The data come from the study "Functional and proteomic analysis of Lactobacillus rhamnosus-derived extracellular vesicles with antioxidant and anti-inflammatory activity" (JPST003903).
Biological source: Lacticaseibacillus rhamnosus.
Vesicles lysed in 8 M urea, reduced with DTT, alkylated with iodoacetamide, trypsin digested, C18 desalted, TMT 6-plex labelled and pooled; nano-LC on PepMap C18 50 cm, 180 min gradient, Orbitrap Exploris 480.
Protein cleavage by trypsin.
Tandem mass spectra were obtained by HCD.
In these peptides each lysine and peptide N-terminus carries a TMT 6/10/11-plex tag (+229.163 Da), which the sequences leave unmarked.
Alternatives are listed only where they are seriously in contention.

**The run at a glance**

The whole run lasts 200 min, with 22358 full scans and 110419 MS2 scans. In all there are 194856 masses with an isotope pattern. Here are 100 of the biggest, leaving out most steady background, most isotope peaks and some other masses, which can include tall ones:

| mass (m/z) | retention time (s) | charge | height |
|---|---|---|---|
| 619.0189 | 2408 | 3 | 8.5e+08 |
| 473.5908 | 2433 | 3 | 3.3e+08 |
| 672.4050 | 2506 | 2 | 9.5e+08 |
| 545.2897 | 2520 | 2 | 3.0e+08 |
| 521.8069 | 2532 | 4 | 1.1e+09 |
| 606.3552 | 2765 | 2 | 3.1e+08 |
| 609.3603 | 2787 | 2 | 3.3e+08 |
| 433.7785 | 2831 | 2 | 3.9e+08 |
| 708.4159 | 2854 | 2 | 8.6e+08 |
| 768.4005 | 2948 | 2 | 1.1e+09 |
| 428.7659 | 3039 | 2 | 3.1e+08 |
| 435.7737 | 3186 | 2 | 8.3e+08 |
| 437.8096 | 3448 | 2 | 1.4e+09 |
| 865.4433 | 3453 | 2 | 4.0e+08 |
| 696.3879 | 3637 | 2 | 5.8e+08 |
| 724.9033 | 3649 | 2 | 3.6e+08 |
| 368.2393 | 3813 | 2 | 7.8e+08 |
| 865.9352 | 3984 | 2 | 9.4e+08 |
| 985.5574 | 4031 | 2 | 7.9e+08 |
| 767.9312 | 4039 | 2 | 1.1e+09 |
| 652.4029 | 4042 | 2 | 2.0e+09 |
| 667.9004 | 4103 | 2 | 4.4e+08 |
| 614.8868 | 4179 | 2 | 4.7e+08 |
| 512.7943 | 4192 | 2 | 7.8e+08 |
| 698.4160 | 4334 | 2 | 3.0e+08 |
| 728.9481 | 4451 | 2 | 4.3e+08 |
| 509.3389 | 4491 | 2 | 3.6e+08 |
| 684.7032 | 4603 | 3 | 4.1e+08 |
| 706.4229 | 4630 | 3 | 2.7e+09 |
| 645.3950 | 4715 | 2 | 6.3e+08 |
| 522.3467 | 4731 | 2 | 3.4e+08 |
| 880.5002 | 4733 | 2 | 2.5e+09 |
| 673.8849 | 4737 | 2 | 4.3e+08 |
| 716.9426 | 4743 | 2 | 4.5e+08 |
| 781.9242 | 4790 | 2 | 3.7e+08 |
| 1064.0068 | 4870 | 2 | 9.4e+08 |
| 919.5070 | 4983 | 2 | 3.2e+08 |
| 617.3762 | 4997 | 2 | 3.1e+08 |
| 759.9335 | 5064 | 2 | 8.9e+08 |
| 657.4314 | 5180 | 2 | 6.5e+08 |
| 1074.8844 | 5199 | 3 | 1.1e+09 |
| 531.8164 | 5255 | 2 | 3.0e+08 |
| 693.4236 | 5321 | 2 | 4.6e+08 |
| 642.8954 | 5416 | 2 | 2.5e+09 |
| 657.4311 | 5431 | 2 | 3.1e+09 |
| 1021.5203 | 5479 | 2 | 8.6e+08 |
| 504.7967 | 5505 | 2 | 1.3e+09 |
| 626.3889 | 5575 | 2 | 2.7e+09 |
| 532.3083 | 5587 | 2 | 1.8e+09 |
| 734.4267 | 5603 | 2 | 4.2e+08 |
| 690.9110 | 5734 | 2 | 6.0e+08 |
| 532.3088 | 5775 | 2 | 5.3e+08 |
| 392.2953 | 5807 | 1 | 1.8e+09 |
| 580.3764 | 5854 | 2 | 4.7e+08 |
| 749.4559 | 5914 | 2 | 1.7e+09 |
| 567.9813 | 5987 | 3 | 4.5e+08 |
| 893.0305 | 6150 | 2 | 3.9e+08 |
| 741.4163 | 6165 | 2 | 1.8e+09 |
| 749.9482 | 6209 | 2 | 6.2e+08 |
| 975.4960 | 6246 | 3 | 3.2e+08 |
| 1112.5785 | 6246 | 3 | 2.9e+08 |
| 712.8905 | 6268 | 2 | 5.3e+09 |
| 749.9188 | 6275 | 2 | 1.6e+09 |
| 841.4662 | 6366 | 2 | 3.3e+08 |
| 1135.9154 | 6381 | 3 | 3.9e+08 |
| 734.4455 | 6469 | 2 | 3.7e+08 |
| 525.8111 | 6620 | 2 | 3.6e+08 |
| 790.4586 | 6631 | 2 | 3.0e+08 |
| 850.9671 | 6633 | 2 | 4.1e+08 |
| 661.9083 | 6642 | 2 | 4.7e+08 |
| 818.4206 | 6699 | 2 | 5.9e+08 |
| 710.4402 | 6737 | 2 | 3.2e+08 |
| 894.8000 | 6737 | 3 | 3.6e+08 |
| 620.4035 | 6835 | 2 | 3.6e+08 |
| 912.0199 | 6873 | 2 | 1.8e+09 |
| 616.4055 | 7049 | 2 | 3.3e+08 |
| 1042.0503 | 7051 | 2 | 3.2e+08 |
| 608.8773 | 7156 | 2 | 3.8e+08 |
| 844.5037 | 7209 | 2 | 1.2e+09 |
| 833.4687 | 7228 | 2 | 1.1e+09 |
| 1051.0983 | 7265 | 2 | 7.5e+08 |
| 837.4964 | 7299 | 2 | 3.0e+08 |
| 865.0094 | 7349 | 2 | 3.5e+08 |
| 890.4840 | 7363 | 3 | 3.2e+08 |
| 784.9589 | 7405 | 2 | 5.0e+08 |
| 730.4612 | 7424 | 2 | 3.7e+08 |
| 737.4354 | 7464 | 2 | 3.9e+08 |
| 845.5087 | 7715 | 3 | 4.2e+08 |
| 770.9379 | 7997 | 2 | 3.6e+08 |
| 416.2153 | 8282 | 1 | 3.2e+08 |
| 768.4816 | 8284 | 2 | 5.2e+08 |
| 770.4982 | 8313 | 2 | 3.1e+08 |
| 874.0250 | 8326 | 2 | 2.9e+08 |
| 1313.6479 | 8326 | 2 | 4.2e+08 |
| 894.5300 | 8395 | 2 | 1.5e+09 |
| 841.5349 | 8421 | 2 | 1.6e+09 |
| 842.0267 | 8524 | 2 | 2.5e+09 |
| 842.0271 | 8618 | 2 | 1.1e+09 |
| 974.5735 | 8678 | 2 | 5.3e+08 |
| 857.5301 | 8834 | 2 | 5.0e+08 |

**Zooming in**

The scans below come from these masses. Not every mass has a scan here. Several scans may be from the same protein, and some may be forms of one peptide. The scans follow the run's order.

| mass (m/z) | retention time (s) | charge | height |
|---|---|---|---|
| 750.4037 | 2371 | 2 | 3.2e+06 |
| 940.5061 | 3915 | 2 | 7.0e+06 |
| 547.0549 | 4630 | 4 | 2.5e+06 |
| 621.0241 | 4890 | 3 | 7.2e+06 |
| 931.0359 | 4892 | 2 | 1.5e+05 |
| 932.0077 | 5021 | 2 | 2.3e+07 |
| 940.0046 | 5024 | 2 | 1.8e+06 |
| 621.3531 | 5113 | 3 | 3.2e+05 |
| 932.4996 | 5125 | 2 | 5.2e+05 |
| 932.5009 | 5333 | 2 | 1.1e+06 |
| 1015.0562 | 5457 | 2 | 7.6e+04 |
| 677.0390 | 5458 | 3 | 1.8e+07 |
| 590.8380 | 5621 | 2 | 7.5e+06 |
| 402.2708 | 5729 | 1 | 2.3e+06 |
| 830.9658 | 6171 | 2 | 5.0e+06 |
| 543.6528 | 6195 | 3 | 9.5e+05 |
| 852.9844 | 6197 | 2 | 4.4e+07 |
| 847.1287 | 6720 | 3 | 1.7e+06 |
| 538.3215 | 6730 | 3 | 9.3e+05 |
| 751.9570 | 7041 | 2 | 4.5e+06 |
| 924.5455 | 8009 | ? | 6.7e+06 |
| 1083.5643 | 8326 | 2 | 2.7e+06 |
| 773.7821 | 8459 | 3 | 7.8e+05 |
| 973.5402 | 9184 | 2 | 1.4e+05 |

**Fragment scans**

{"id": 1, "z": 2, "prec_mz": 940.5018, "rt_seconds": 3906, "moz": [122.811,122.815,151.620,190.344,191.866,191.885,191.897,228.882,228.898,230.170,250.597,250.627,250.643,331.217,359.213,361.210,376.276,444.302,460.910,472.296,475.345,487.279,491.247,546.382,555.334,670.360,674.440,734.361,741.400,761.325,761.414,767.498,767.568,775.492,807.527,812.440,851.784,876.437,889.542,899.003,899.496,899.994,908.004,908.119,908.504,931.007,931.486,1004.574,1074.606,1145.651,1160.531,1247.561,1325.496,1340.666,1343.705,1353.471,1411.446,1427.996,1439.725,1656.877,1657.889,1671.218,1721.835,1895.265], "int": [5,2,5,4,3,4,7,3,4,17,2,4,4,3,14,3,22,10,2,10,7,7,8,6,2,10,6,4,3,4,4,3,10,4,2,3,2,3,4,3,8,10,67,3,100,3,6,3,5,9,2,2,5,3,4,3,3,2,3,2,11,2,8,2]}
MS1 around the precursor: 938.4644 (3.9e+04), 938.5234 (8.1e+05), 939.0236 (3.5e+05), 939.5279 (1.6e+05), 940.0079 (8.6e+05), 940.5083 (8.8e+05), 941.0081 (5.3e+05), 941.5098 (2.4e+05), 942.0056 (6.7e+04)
Peptide: EIM[+15.9949]DAANNTGAAVK as its M+1 isotope
Assignment confidence: 99%
Competing matches: none
Protein: Small ribosomal subunit protein uS7 (rpsG, A0A0E3CQ75)
Peak identities: y1 = 376.28; y2 = 475.35; y3 = 546.38; y5 = 674.44; y6 = 775.49; y9 = 1074.61; y10 = 1145.65; b1 = 359.21; b2 = 472.30; b4 = 734.36; b6 = 876.44; y12-CH4SO = 1343.71; b3-CH4SO = 555.33; b4-CH4SO = 670.36; b5-CH4SO = 741.40; b6-CH4SO = 812.44; b12-CH4SO = 1340.67; a1 = 331.22; a2 = 444.30; precursor-CH4SO²⁺ = 908.00; precursor-H2O²⁺ = 931.01; precursor-NH3²⁺ = 931.49; tag ion = 230.17; precursor-CH4SO²⁺ iso1 = 908.50

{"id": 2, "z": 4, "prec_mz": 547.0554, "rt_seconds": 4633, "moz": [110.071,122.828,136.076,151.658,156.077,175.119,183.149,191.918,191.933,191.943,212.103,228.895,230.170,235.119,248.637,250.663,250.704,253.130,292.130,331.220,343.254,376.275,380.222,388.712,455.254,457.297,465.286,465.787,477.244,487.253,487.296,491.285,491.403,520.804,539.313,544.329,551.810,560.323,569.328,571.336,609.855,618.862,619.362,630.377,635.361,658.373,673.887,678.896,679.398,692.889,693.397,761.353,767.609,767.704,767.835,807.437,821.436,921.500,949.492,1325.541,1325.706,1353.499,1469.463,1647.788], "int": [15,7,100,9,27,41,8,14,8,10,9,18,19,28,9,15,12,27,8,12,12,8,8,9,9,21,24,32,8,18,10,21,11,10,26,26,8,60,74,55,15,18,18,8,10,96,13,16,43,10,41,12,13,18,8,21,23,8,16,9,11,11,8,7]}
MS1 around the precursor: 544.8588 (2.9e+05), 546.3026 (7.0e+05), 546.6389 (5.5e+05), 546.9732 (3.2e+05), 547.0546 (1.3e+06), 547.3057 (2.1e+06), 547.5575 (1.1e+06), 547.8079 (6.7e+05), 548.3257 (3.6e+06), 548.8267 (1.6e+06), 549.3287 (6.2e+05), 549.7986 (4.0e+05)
Peptide: IGGSNYQVPIEVRPDRR
Assignment confidence: 99%
Competing matches: none
Protein: Small ribosomal subunit protein uS7 (rpsG, A0A0E3CQ75)
Peak identities: y1 = 175.12; y2 = 331.22; y8²⁺ = 520.80; y9²⁺ = 569.33; y10²⁺ = 618.86; b1 = 343.25; b3 = 457.30; b4 = 544.33; b5 = 658.37; b6 = 821.44; b7 = 949.49; y7-H2O²⁺ = 455.25; y9-H2O²⁺ = 560.32; y10-H2O²⁺ = 609.86; y11-H2O²⁺ = 673.89; a5 = 630.38; a7 = 921.50; int YQ = 292.13; imm. Y = 136.08; tag ion = 230.17; y10²⁺ iso1 = 619.36

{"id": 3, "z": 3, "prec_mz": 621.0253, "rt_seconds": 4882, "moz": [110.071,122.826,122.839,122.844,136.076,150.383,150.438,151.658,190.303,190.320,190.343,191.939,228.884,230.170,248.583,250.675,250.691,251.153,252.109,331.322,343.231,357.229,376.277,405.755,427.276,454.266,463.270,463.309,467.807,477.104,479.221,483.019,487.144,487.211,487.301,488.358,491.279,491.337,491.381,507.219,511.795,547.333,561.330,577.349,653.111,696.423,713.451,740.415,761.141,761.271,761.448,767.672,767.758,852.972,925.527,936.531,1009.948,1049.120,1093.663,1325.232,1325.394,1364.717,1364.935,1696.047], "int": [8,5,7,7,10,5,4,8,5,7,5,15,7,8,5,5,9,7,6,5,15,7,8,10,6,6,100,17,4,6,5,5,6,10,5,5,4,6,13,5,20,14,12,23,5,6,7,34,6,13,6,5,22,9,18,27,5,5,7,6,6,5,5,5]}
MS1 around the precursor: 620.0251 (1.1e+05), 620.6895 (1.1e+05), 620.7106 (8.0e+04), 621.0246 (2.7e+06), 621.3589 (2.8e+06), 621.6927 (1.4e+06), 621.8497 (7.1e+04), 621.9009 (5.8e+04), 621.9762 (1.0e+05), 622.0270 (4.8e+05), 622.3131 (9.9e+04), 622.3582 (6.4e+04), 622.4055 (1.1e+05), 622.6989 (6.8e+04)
Peptide: RDVLPDPVYNSK
Assignment confidence: 99%
Competing matches: none
Protein: Small ribosomal subunit protein uS7 (rpsG, A0A0E3CQ75)
Peak identities: y1 = 376.28; y2 = 463.31; y3 = 577.35; y4 = 740.42; y6 = 936.53; b2²⁺ = 251.15; b4 = 713.45; b4²⁺ = 357.23; b5²⁺ = 405.76; b6 = 925.53; b6²⁺ = 463.27; b7²⁺ = 511.80; b8²⁺ = 561.33; b4-NH3 = 696.42; b6-H2O²⁺ = 454.27; imm. Y = 136.08; tag ion = 230.17

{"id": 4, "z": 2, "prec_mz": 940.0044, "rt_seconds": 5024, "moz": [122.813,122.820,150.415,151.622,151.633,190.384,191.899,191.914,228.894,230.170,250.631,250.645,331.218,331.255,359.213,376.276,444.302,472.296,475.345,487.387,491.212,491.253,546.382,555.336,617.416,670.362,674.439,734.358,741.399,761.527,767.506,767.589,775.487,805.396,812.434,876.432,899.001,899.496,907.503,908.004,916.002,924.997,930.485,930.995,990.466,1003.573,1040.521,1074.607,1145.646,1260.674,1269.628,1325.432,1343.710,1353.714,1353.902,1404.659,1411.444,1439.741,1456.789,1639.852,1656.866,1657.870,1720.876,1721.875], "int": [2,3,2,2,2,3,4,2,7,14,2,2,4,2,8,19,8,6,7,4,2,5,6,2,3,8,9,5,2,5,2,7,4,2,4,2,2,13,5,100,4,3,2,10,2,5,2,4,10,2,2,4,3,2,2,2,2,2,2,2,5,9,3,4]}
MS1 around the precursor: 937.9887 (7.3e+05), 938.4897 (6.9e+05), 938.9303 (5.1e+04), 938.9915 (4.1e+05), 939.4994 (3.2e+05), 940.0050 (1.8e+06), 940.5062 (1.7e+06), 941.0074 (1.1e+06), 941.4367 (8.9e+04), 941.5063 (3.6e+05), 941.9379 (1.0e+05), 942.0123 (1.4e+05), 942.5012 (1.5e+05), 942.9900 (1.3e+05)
Peptide: EIM[+15.9949]DAANNTGAAVK
Assignment confidence: 99%
Competing matches: none
Protein: Small ribosomal subunit protein uS7 (rpsG, A0A0E3CQ75)
Peak identities: y1 = 376.28; y2 = 475.35; y3 = 546.38; y4 = 617.42; y5 = 674.44; y6 = 775.49; y8 = 1003.57; y9 = 1074.61; y10 = 1145.65; y11 = 1260.67; b1 = 359.21; b2 = 472.30; b4 = 734.36; b5 = 805.40; b6 = 876.43; b7 = 990.47; b12 = 1404.66; y12-CH4SO = 1343.71; y13-CH4SO = 1456.79; b3-CH4SO = 555.34; b4-CH4SO = 670.36; b5-CH4SO = 741.40; b6-CH4SO = 812.43; b8-CH4SO = 1040.52; b11-CH4SO = 1269.63; a1 = 331.22; a2 = 444.30; precursor-CH4SO²⁺ = 908.00; precursor-H2O²⁺ = 931.00; tag ion = 230.17

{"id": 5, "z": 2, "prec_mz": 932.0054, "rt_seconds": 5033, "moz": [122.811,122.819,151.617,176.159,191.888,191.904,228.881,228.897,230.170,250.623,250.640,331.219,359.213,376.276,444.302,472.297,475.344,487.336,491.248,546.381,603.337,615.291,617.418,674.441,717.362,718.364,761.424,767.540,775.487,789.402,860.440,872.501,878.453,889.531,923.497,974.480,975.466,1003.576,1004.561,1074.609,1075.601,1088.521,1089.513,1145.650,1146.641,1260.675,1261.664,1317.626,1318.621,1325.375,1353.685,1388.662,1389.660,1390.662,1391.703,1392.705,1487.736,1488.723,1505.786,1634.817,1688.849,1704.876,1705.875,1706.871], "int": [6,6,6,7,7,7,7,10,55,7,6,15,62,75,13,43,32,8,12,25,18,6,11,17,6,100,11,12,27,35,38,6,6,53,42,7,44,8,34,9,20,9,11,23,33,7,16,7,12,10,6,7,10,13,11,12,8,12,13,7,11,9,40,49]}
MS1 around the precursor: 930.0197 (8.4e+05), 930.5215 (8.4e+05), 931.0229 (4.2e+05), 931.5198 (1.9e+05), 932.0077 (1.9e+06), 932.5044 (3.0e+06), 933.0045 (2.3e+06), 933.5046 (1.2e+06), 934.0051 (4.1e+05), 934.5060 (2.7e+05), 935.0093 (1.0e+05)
Against scan 4, the neutral mass is about 16.00 Da lighter. Recurring here: scan 4's y3, y4, y5, y6, y8, y9, y10 and y11. Moved by the same mass: scan 4's b4 to 718.36, b5 to 789.40, b6 to 860.44, b7 to 974.48, b12 to 1388.66.
Peptide: EIMDAANNTGAAVK
Assignment confidence: 99%
Competing matches: none
Protein: Small ribosomal subunit protein uS7 (rpsG, A0A0E3CQ75)
Peak identities: y1 = 376.28; y2 = 475.34; y3 = 546.38; y4 = 617.42; y5 = 674.44; y6 = 775.49; y7 = 889.53; y8 = 1003.58; y9 = 1074.61; y10 = 1145.65; y11 = 1260.68; y12 = 1391.70; b1 = 359.21; b2 = 472.30; b3 = 603.34; b4 = 718.36; b5 = 789.40; b6 = 860.44; b7 = 974.48; b8 = 1088.52; b11 = 1317.63; b12 = 1388.66; b13 = 1487.74; y7-NH3 = 872.50; a1 = 331.22; a2 = 444.30; precursor-NH3²⁺ = 923.50; tag ion = 230.17; b11 iso1 = 1318.62; b12 iso1 = 1389.66; b12 iso2 = 1390.66; y12 iso1 = 1392.71

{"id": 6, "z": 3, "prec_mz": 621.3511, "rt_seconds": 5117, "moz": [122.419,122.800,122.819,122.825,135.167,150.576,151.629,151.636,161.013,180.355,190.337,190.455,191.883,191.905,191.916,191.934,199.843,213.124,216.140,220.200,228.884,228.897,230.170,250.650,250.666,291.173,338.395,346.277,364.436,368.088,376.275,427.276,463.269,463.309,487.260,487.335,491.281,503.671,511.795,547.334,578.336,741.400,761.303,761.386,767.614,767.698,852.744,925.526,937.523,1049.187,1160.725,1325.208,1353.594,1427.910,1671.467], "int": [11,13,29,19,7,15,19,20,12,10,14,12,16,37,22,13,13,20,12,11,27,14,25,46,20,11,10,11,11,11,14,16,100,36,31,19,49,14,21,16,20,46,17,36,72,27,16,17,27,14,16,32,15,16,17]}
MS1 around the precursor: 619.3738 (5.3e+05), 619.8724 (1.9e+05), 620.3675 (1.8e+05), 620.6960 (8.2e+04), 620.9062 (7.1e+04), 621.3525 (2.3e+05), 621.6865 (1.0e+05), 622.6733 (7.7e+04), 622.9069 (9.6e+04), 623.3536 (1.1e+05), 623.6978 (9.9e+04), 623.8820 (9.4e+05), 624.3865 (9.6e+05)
Compared with scan 3, the neutral mass is about 0.98 Da heavier. Shared peaks include that scan's b6, b6²⁺, b7²⁺, y1 and y2. Moved by the same mass: that scan's y3 to 578.34, y4 to 741.40, y6 to 937.52.
Peptide: RDVLPDPVYN[+0.9840]SK
Assignment confidence: 99%
Competing matches: none
Protein: Small ribosomal subunit protein uS7 (rpsG, A0A0E3CQ75)
Peak identities: y1 = 376.28; y2 = 463.31; y3 = 578.34; y4 = 741.40; y6 = 937.52; b6 = 925.53; b6²⁺ = 463.27; b7²⁺ = 511.80; tag ion = 230.17

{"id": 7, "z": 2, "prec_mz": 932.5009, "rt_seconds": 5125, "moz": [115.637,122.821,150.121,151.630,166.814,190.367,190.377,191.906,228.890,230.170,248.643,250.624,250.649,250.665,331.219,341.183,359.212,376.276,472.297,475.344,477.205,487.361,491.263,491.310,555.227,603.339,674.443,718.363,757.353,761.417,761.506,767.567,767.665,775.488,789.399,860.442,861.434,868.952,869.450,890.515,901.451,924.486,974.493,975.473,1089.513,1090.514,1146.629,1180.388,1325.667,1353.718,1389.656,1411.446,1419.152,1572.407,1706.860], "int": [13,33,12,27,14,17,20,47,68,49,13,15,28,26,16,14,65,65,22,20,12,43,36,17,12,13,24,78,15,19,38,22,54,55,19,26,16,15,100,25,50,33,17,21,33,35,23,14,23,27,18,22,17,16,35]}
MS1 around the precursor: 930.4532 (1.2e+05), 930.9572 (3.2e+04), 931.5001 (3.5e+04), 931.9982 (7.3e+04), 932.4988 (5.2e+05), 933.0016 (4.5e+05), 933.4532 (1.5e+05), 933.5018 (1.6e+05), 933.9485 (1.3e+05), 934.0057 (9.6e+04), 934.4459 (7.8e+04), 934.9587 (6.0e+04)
Relative to scan 5, the neutral mass is about 0.99 Da heavier. Shared peaks include scan 5's b4, b5, b6, b7, y1, y2, y5 and y6. Shifted by that mass: scan 5's b8 to 1089.51, b12 to 1389.66, y7 to 890.52, y10 to 1146.63.
Peptide: EIMDAANN[+0.9840]TGAAVK
Assignment confidence: 98%
Competing matches: none
Protein: Small ribosomal subunit protein uS7 (rpsG, A0A0E3CQ75)
Peak identities: y1 = 376.28; y2 = 475.34; y5 = 674.44; y6 = 775.49; y7 = 890.52; y10 = 1146.63; b1 = 359.21; b2 = 472.30; b3 = 603.34; b4 = 718.36; b5 = 789.40; b6 = 860.44; b7 = 974.49; b8 = 1089.51; b12 = 1389.66; a1 = 331.22; tag ion = 230.17; b8 iso1 = 1090.51

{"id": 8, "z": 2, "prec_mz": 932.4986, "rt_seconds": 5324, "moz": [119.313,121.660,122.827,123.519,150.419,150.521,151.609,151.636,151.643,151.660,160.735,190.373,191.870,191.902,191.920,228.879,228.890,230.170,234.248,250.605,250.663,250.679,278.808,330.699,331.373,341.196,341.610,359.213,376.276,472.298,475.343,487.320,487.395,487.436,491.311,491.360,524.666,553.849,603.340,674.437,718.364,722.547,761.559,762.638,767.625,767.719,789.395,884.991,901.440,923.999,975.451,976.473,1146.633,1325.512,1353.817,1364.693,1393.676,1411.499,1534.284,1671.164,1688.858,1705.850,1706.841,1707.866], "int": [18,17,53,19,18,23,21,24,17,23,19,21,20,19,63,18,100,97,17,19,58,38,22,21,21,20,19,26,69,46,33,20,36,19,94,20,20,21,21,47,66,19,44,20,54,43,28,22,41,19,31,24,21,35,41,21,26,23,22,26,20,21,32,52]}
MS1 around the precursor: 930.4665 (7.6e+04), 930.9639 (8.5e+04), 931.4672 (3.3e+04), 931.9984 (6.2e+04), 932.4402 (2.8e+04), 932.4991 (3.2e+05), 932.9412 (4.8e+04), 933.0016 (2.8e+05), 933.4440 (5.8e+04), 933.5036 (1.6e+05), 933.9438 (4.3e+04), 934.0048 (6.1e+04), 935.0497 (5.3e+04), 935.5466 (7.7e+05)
The same precursor as scan 7, but 3 min later. A modification may sit on another residue here, which would move the fragments between the two sites. Shared peaks include that scan's b2, b3, b4, b5, y1, y2, y5 and y10.
Peptide: EIMDAAN[+0.9840]NTGAAVK
Assignment confidence: 85%
Competing matches: EIMDAANN[+0.9840]TGAAVK (prob. 5%)
Protein: Small ribosomal subunit protein uS7 (rpsG, A0A0E3CQ75)
Peak identities for the leading candidate: y1 = 376.28; y2 = 475.34; y5 = 674.44; y10 = 1146.63; b1 = 359.21; b2 = 472.30; b3 = 603.34; b4 = 718.36; b5 = 789.40; tag ion = 230.17

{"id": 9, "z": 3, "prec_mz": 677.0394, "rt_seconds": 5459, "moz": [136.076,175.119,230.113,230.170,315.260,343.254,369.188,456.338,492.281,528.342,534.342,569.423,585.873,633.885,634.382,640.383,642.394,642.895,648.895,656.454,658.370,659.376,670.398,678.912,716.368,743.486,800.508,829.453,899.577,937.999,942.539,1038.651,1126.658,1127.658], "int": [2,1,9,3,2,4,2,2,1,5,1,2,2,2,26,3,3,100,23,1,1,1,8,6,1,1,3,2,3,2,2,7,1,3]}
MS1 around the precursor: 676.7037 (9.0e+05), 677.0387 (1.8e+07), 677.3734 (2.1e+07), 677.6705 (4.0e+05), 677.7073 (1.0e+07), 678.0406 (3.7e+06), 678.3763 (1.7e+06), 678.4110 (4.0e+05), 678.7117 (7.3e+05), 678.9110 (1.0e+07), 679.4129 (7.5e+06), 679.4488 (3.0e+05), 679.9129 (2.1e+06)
Against scan 2, the neutral mass is about 156.10 Da lighter. The peaks in common include scan 2's b1, b5 and y1.
Peptide: IGGSNYQVPIEVRPDR
Assignment confidence: 60%
Competing matches: anything else (prob. 40%)
Protein: Small ribosomal subunit protein uS7 (rpsG, A0A0E3CQ75), if the peptide is right
Peak identities: y1 = 175.12; b1 = 343.25; b5 = 658.37; y3-H2O = 369.19; a1 = 315.26; imm. Y = 136.08; tag ion = 230.17

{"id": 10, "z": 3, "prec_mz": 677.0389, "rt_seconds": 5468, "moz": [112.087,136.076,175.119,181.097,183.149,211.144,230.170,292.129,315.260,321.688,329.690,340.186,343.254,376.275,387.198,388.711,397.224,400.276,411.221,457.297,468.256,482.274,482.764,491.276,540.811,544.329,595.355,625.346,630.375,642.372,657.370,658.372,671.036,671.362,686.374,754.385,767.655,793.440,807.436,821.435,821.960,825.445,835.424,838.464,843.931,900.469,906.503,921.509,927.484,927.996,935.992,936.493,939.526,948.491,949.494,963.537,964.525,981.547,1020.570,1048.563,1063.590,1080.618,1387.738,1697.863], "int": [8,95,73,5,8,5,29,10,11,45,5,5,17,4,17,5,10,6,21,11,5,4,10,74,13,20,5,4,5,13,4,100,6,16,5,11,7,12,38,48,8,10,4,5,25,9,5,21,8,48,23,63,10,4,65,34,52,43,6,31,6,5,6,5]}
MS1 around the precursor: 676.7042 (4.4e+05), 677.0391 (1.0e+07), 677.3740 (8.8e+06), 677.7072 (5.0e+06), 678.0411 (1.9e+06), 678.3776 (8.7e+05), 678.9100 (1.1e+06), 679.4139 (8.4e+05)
Against scan 2, this peptide measures about 156.10 Da lighter. Recurring here: scan 2's b1, b3, b4, b5, b6, b7 and y1. Shifted by that mass, divided by the ion's charge: scan 2's y9²⁺ to 491.28 (y8²⁺ here), y10²⁺ to 540.81 (y9²⁺ here).
Peptide: IGGSNYQVPIEVRPDR
Assignment confidence: 99%
Competing matches: none
Protein: Small ribosomal subunit protein uS7 (rpsG, A0A0E3CQ75)
Peak identities: y1 = 175.12; y3 = 387.20; y5 = 642.37; y5²⁺ = 321.69; y8 = 981.55; y8²⁺ = 491.28; y9 = 1080.62; y9²⁺ = 540.81; y11²⁺ = 686.37; y15²⁺ = 843.93; b1 = 343.25; b2 = 400.28; b3 = 457.30; b4 = 544.33; b5 = 658.37; b6 = 821.44; b7 = 949.49; b8 = 1048.56; b11 = 1387.74; b13²⁺ = 821.96; b15²⁺ = 928.00; y5-NH3 = 625.35; y6-NH3 = 754.39; y8-H2O = 963.54; y8-NH3 = 964.53; y8-H2O²⁺ = 482.27; y8-NH3²⁺ = 482.76; y9-NH3 = 1063.59; y15-NH3²⁺ = 835.42; a1 = 315.26; a5 = 630.38; a6 = 793.44; a8 = 1020.57; precursor-H2O³⁺ = 671.04; precursor-NH3³⁺ = 671.36; int PI-CO = 183.15; int PI = 211.14; int YQ = 292.13; int PIE = 340.19; int VRPD = 468.26; int PIEVR = 595.36; imm. R-NH3 = 112.09; imm. Y = 136.08; tag ion = 230.17

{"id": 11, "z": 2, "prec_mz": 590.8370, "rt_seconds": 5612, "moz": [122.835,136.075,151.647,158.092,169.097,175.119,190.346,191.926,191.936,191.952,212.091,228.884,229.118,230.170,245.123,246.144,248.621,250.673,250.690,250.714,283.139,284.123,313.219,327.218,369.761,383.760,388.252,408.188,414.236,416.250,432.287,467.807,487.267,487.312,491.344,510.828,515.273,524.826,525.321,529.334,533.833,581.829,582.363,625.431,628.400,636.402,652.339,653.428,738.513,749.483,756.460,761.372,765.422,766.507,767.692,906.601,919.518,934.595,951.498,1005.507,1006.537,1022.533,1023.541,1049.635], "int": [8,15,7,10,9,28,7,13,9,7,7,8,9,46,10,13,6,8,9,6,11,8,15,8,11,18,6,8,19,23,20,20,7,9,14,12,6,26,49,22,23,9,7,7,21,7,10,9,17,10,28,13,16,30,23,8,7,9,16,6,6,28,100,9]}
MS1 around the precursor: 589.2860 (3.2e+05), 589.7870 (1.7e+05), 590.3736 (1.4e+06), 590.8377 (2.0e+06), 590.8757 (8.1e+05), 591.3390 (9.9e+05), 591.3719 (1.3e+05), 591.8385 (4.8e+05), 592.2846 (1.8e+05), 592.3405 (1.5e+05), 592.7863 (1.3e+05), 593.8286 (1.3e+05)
Peptide: WIVQYSR
Assignment confidence: 99%
Competing matches: none
Protein: Small ribosomal subunit protein uS7 (rpsG, A0A0E3CQ75)
Peak identities: y1 = 175.12; y5 = 652.34; y6 = 765.42; b1 = 416.25; b2 = 529.33; b3 = 628.40; b4 = 756.46; b5 = 919.52; y1-NH3 = 158.09; y2-NH3 = 245.12; y3-NH3 = 408.19; a1 = 388.25; precursor-H2O²⁺ = 581.83; imm. Y = 136.08; tag ion = 230.17

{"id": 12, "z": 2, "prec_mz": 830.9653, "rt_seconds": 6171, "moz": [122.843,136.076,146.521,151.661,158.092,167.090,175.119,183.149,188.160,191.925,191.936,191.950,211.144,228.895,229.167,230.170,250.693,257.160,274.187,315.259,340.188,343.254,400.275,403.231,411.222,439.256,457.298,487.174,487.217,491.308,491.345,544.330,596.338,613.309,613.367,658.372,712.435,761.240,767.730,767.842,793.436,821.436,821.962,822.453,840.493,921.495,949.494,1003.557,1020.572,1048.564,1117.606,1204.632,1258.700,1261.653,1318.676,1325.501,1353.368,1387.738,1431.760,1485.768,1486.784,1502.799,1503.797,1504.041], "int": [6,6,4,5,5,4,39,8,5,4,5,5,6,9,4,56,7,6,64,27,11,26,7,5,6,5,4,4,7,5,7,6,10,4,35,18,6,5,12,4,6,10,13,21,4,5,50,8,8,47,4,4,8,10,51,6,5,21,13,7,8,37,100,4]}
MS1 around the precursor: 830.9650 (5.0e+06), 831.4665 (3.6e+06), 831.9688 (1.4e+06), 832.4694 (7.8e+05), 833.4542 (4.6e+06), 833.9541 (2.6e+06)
Relative to scan 10, the neutral mass is about 368.18 Da lighter. Shared peaks include scan 10's b3, b4, b5, b6, b7, b8, b11 and y1. Moved by the same mass: that scan's y5 to 274.19 (y2 here), y8 to 613.37 (y5 here), y9 to 712.44 (y6 here).
Peptide: IGGSNYQVPIEVR
Assignment confidence: 99%
Competing matches: none
Protein: Small ribosomal subunit protein uS7 (rpsG, A0A0E3CQ75)
Peak identities: y1 = 175.12; y2 = 274.19; y3 = 403.23; y5 = 613.37; y6 = 712.44; y7 = 840.49; y8 = 1003.56; y9 = 1117.61; y10 = 1204.63; y11 = 1261.65; y12 = 1318.68; b1 = 343.25; b2 = 400.28; b3 = 457.30; b4 = 544.33; b5 = 658.37; b6 = 821.44; b7 = 949.49; b8 = 1048.56; b10 = 1258.70; b11 = 1387.74; y1-NH3 = 158.09; y2-NH3 = 257.16; y5-NH3 = 596.34; a1 = 315.26; a6 = 793.44; a7 = 921.50; a8 = 1020.57; precursor-H2O²⁺ = 821.96; precursor-NH3²⁺ = 822.45; int PI-CO = 183.15; int PI = 211.14; int PIE = 340.19; int VPIE = 439.26; imm. Y = 136.08; tag ion = 230.17

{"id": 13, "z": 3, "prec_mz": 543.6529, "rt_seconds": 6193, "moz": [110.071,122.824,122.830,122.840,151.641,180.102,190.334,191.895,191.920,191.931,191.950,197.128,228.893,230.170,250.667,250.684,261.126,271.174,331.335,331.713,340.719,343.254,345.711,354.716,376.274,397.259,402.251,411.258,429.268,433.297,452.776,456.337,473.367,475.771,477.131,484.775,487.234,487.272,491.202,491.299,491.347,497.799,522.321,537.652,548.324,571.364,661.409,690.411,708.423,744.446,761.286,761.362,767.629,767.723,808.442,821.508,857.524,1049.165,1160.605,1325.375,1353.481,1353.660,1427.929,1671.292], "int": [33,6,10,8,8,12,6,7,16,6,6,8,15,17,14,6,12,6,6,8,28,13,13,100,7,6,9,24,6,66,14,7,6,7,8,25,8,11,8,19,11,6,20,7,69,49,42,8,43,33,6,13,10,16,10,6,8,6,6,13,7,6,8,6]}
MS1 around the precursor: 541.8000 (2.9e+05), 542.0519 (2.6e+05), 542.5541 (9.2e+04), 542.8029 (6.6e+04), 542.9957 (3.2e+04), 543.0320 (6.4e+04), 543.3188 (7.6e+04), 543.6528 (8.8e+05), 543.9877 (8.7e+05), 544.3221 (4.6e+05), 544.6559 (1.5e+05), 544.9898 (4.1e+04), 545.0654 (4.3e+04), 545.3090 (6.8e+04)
Peptide: LIN[+0.9840]HLM[+15.9949]IDGK
Assignment confidence: 99%
Competing matches: none
Protein: Small ribosomal subunit protein uS7 (rpsG, A0A0E3CQ75)
Peak identities: y1 = 376.27; y2 = 433.30; y3 = 548.32; y4 = 661.41; y5 = 808.44; b1 = 343.25; b2 = 456.34; b3 = 571.36; b4 = 708.42; b4²⁺ = 354.72; b5 = 821.51; b5²⁺ = 411.26; b6²⁺ = 484.78; y5-CH4SO = 744.45; y6-CH4SO = 857.52; b4-H2O = 690.41; b4-H2O²⁺ = 345.71; b5-H2O²⁺ = 402.25; b6-H2O²⁺ = 475.77; precursor-CH4SO³⁺ = 522.32; precursor-H2O³⁺ = 537.65; int LM[+15.9949] = 261.13; imm. H = 110.07; tag ion = 230.17

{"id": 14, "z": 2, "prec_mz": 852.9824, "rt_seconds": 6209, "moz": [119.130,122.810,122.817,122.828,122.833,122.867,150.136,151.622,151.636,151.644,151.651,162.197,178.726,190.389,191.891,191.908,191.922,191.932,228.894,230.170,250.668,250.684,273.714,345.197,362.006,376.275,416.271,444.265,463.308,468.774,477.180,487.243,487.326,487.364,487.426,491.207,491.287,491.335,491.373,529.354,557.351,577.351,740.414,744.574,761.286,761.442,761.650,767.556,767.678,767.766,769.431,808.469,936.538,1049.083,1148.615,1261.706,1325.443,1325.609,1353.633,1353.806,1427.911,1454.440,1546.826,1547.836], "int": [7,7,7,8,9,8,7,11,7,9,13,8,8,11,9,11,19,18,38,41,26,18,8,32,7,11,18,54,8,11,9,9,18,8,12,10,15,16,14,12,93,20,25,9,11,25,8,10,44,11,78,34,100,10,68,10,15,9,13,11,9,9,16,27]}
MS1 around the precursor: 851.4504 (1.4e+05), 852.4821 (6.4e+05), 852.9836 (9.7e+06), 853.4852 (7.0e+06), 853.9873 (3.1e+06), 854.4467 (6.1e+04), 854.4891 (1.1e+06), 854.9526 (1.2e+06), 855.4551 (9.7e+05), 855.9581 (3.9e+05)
Compared with scan 3, the neutral mass is about 156.10 Da lighter. Shared peaks include scan 3's y1, y2, y3, y4 and y6. Moved by the same mass: scan 3's b4 to 557.35 (b3 here), b6 to 769.43 (b5 here).
Peptide: DVLPDPVYNSK
Assignment confidence: 99%
Competing matches: none
Protein: Small ribosomal subunit protein uS7 (rpsG, A0A0E3CQ75)
Peak identities: y1 = 376.28; y2 = 463.31; y3 = 577.35; y4 = 740.41; y6 = 936.54; y6²⁺ = 468.77; y8 = 1148.62; y9 = 1261.71; b1 = 345.20; b2 = 444.27; b3 = 557.35; b5 = 769.43; a2 = 416.27; a3 = 529.35; tag ion = 230.17

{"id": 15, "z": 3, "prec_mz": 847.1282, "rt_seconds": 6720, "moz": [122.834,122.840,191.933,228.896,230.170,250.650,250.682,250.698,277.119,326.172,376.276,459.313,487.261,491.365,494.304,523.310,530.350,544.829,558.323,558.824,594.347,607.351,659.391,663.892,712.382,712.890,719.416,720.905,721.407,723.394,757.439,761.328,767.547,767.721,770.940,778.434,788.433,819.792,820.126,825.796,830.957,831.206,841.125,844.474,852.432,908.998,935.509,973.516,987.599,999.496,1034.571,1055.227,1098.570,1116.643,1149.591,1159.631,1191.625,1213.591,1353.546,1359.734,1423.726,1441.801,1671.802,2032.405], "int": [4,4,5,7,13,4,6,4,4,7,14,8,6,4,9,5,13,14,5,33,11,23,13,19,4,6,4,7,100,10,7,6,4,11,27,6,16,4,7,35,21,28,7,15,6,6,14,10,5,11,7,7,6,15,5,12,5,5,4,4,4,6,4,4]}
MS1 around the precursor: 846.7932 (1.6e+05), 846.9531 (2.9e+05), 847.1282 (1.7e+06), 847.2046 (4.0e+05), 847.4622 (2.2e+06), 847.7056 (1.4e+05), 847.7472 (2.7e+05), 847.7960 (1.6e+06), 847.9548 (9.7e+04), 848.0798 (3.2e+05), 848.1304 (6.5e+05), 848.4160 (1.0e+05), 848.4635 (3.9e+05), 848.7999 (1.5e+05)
Peptide: KQTGNEPLDVFEEAM[+15.9949]K
Assignment confidence: 99%
Competing matches: none
Protein: Small ribosomal subunit protein uS7 (rpsG, A0A0E3CQ75)
Peak identities: y1 = 376.28; y2 = 523.31; y3 = 594.35; y4 = 723.39; y5 = 852.43; y6 = 999.50; y7 = 1098.57; y8 = 1213.59; y10 = 1423.73; b5 = 987.60; b5²⁺ = 494.30; b6 = 1116.64; b6²⁺ = 558.82; b7²⁺ = 607.35; b8²⁺ = 663.89; b9 = 1441.80; b9²⁺ = 721.41; b10²⁺ = 770.94; b11²⁺ = 844.47; b12²⁺ = 909.00; b13²⁺ = 973.52; y2-CH4SO = 459.31; y3-CH4SO = 530.35; y4-CH4SO = 659.39; y5-CH4SO = 788.43; y6-CH4SO = 935.51; y7-CH4SO = 1034.57; y8-CH4SO = 1149.59; y10-CH4SO = 1359.73; b9-NH3²⁺ = 712.89; precursor-CH4SO³⁺ = 825.80; precursor-H2O³⁺ = 841.13; int FE = 277.12; int PLD = 326.17; tag ion = 230.17

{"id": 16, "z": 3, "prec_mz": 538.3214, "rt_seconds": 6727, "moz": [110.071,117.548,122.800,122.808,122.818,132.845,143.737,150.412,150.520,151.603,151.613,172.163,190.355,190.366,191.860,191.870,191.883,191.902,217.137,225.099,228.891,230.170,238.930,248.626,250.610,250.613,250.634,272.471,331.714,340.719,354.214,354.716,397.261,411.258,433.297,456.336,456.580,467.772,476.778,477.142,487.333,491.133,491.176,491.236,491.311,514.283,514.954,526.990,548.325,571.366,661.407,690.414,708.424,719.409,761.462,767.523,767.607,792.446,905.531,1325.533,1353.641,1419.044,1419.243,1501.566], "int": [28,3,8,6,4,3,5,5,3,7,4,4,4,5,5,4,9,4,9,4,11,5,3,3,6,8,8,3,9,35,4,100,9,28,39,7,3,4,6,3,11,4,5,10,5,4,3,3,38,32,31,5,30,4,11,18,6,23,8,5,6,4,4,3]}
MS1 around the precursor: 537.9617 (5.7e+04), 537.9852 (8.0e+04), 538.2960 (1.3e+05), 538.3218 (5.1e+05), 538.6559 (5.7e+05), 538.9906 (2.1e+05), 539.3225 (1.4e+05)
Compared with scan 13, the neutral mass is about 15.99 Da lighter. The peaks in common include scan 13's b2, b3, b4, b4²⁺, b5²⁺, y2, y3 and y4. Moved by the same mass, divided by the ion's charge: scan 13's b6²⁺ to 476.78, y5 to 792.45.
Peptide: LIN[+0.9840]HLMIDGK
Assignment confidence: 99%
Competing matches: none
Protein: Small ribosomal subunit protein uS7 (rpsG, A0A0E3CQ75)
Peak identities: y2 = 433.30; y3 = 548.33; y4 = 661.41; y5 = 792.45; y6 = 905.53; b2 = 456.34; b3 = 571.37; b4 = 708.42; b4²⁺ = 354.72; b5²⁺ = 411.26; b6²⁺ = 476.78; b4-H2O = 690.41; b6-H2O²⁺ = 467.77; imm. H = 110.07; tag ion = 230.17

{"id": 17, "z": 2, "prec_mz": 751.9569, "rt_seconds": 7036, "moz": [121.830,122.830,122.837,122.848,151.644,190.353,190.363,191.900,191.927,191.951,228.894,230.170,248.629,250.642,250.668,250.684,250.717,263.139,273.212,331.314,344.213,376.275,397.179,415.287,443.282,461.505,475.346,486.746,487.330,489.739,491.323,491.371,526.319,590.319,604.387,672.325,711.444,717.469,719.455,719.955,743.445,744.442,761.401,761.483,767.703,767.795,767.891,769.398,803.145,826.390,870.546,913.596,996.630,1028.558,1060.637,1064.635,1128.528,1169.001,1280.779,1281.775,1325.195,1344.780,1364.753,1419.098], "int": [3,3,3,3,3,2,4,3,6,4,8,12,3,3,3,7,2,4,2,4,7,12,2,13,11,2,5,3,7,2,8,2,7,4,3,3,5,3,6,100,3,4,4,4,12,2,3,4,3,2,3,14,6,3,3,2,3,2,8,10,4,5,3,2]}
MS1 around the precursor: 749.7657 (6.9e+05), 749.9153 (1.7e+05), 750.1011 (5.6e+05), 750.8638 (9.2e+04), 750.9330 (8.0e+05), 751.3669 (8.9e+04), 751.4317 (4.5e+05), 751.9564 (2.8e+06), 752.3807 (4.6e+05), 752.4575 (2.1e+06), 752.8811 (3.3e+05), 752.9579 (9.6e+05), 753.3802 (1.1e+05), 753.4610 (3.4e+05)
Peptide: NVM[+15.9949]PVLEVK
Assignment confidence: 99%
Competing matches: none
Protein: Small ribosomal subunit protein uS7 (rpsG, A0A0E3CQ75)
Peak identities: y1 = 376.28; y2 = 475.35; y3 = 604.39; y4 = 717.47; y6 = 913.60; y7 = 1060.64; b1 = 344.21; b2 = 443.28; b3 = 590.32; b7 = 1028.56; y7-CH4SO = 996.63; b3-CH4SO = 526.32; b5-NH3 = 769.40; a2 = 415.29; precursor-CH4SO²⁺ = 719.96; precursor-NH3²⁺ = 743.45; tag ion = 230.17

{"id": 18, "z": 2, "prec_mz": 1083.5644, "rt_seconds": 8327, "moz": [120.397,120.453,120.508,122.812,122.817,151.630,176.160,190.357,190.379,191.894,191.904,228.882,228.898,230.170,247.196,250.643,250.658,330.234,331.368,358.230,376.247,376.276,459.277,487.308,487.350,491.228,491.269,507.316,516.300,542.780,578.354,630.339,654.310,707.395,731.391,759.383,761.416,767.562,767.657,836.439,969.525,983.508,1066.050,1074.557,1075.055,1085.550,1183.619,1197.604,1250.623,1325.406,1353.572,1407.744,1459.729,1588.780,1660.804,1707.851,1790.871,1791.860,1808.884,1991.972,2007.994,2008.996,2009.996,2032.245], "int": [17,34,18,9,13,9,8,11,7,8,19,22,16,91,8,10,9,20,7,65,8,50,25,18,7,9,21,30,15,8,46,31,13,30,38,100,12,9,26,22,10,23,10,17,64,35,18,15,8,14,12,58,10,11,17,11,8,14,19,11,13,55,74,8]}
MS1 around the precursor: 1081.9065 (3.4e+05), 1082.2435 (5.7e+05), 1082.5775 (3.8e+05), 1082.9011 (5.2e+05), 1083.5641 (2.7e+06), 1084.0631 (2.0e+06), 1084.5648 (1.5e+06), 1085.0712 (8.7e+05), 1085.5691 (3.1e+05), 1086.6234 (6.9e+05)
Peptide: QTGNEPLDVFEEAMK
Assignment confidence: 99%
Competing matches: none
Protein: Small ribosomal subunit protein uS7 (rpsG, A0A0E3CQ75)
Peak identities: y1 = 376.28; y2 = 507.32; y3 = 578.35; y4 = 707.40; y5 = 836.44; y6 = 983.51; y8 = 1197.60; y10 = 1407.74; y13 = 1707.85; y14 = 1808.88; b1 = 358.23; b2 = 459.28; b3 = 516.30; b4 = 630.34; b5 = 759.38; b7 = 969.53; b9 = 1183.62; b11 = 1459.73; b12 = 1588.78; b14 = 1790.87; y14-NH3 = 1791.86; a1 = 330.23; a5 = 731.39; precursor-H2O²⁺ = 1074.56; precursor-NH3²⁺ = 1075.06; tag ion = 230.17

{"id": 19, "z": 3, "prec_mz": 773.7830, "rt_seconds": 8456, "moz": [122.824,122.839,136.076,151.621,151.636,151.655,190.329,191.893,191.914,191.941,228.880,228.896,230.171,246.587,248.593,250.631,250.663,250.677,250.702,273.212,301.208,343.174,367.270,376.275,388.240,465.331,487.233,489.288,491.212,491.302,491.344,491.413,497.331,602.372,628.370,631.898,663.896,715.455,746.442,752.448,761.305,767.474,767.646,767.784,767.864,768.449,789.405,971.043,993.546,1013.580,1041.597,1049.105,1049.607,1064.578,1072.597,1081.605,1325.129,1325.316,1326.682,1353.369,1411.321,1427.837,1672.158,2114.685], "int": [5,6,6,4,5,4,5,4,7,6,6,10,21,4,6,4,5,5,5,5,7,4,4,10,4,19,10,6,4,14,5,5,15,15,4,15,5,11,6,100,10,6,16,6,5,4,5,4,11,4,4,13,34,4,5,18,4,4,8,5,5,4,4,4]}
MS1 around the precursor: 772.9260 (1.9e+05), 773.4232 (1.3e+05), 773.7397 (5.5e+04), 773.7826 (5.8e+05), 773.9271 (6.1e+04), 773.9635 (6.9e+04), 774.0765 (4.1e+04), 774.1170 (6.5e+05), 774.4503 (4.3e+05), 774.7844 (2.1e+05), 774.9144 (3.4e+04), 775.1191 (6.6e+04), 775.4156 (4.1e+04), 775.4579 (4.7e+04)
Peptide: ASTILYDAFDM[+15.9949]IKK
Assignment confidence: 99%
Competing matches: none
Protein: Small ribosomal subunit protein uS7 (rpsG, A0A0E3CQ75)
Peak identities: y1 = 376.28; y2²⁺ = 367.27; y4²⁺ = 497.33; y6²⁺ = 628.37; y7²⁺ = 663.90; b1 = 301.21; b2 = 388.24; b3 = 489.29; b4 = 602.37; b5 = 715.46; b7 = 993.55; b8 = 1064.58; b10 = 1326.68; y4-CH4SO²⁺ = 465.33; y7-CH4SO²⁺ = 631.90; a1 = 273.21; precursor-CH4SO³⁺ = 752.45; precursor-H2O³⁺ = 767.78; imm. Y = 136.08; tag ion = 230.17

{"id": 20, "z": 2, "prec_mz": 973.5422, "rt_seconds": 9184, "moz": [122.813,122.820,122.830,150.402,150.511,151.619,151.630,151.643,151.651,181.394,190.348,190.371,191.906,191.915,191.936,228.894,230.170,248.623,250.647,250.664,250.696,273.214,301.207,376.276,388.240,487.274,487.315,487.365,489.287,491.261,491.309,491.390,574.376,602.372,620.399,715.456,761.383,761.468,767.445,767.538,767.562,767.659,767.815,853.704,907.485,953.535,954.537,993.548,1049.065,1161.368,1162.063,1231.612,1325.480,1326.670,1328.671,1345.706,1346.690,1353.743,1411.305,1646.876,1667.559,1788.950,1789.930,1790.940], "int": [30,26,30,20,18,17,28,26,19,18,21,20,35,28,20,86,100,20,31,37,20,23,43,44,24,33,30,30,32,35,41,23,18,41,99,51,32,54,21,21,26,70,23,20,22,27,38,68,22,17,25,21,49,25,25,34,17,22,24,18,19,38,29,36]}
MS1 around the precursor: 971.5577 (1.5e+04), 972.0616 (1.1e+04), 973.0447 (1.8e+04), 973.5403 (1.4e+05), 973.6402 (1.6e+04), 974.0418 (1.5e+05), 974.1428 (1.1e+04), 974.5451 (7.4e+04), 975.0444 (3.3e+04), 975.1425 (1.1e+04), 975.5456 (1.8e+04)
Compared with scan 19, the neutral mass is about 373.26 Da lighter. Recurring here: scan 19's b1, b2, b3, b4, b5, b7, b10 and y1.
Peptide: ASTILYDAFDMIK
Assignment confidence: 99%
Competing matches: none
Protein: Small ribosomal subunit protein uS7 (rpsG, A0A0E3CQ75)
Peak identities: y1 = 376.28; y3 = 620.40; y6 = 953.54; b1 = 301.21; b2 = 388.24; b3 = 489.29; b4 = 602.37; b5 = 715.46; b7 = 993.55; b10 = 1326.67; a1 = 273.21; a4 = 574.38; tag ion = 230.17

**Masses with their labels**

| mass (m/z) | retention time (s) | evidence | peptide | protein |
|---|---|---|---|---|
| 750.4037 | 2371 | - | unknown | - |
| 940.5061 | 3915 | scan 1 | EIM[+15.9949]DAANNTGAAVK as its M+1 isotope | rpsG |
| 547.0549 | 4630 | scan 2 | IGGSNYQVPIEVRPDRR | rpsG |
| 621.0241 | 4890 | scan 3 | RDVLPDPVYNSK | rpsG |
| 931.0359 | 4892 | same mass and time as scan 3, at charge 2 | RDVLPDPVYNSK | rpsG |
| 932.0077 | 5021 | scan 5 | EIMDAANNTGAAVK | rpsG |
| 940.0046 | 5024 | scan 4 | EIM[+15.9949]DAANNTGAAVK | rpsG |
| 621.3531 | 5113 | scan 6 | RDVLPDPVYN[+0.9840]SK | rpsG |
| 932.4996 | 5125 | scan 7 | EIMDAANN[+0.9840]TGAAVK | rpsG |
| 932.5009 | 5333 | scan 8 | EIMDAAN[+0.9840]NTGAAVK | rpsG |
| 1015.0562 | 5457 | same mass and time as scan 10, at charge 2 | IGGSNYQVPIEVRPDR | rpsG |
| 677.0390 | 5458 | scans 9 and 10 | IGGSNYQVPIEVRPDR | rpsG |
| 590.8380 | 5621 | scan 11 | WIVQYSR | rpsG |
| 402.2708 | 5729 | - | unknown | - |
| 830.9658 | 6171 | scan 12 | IGGSNYQVPIEVR | rpsG |
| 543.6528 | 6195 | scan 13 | LIN[+0.9840]HLM[+15.9949]IDGK | rpsG |
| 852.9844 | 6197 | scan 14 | DVLPDPVYNSK | rpsG |
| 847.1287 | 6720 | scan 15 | KQTGNEPLDVFEEAM[+15.9949]K | rpsG |
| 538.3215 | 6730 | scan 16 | LIN[+0.9840]HLMIDGK | rpsG |
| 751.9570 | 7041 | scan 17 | NVM[+15.9949]PVLEVK | rpsG |
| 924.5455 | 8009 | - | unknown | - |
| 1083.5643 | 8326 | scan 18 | QTGNEPLDVFEEAMK | rpsG |
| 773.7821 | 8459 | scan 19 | ASTILYDAFDM[+15.9949]IKK | rpsG |
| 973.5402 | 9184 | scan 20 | ASTILYDAFDMIK | rpsG |

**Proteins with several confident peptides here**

- Scans 1, 2, 3, 4, 5, 6, 7, 8, 10, 11, 12, 13, 14, 15, 16, 17, 18, 19 and 20: 13 peptides of Small ribosomal subunit protein uS7 (rpsG, A0A0E3CQ75). These scans cover residues 10-21, 26-35, 39-76, 80-96, 103-109 and 123-136 of its 156 residues. Scan 9 may belong here too.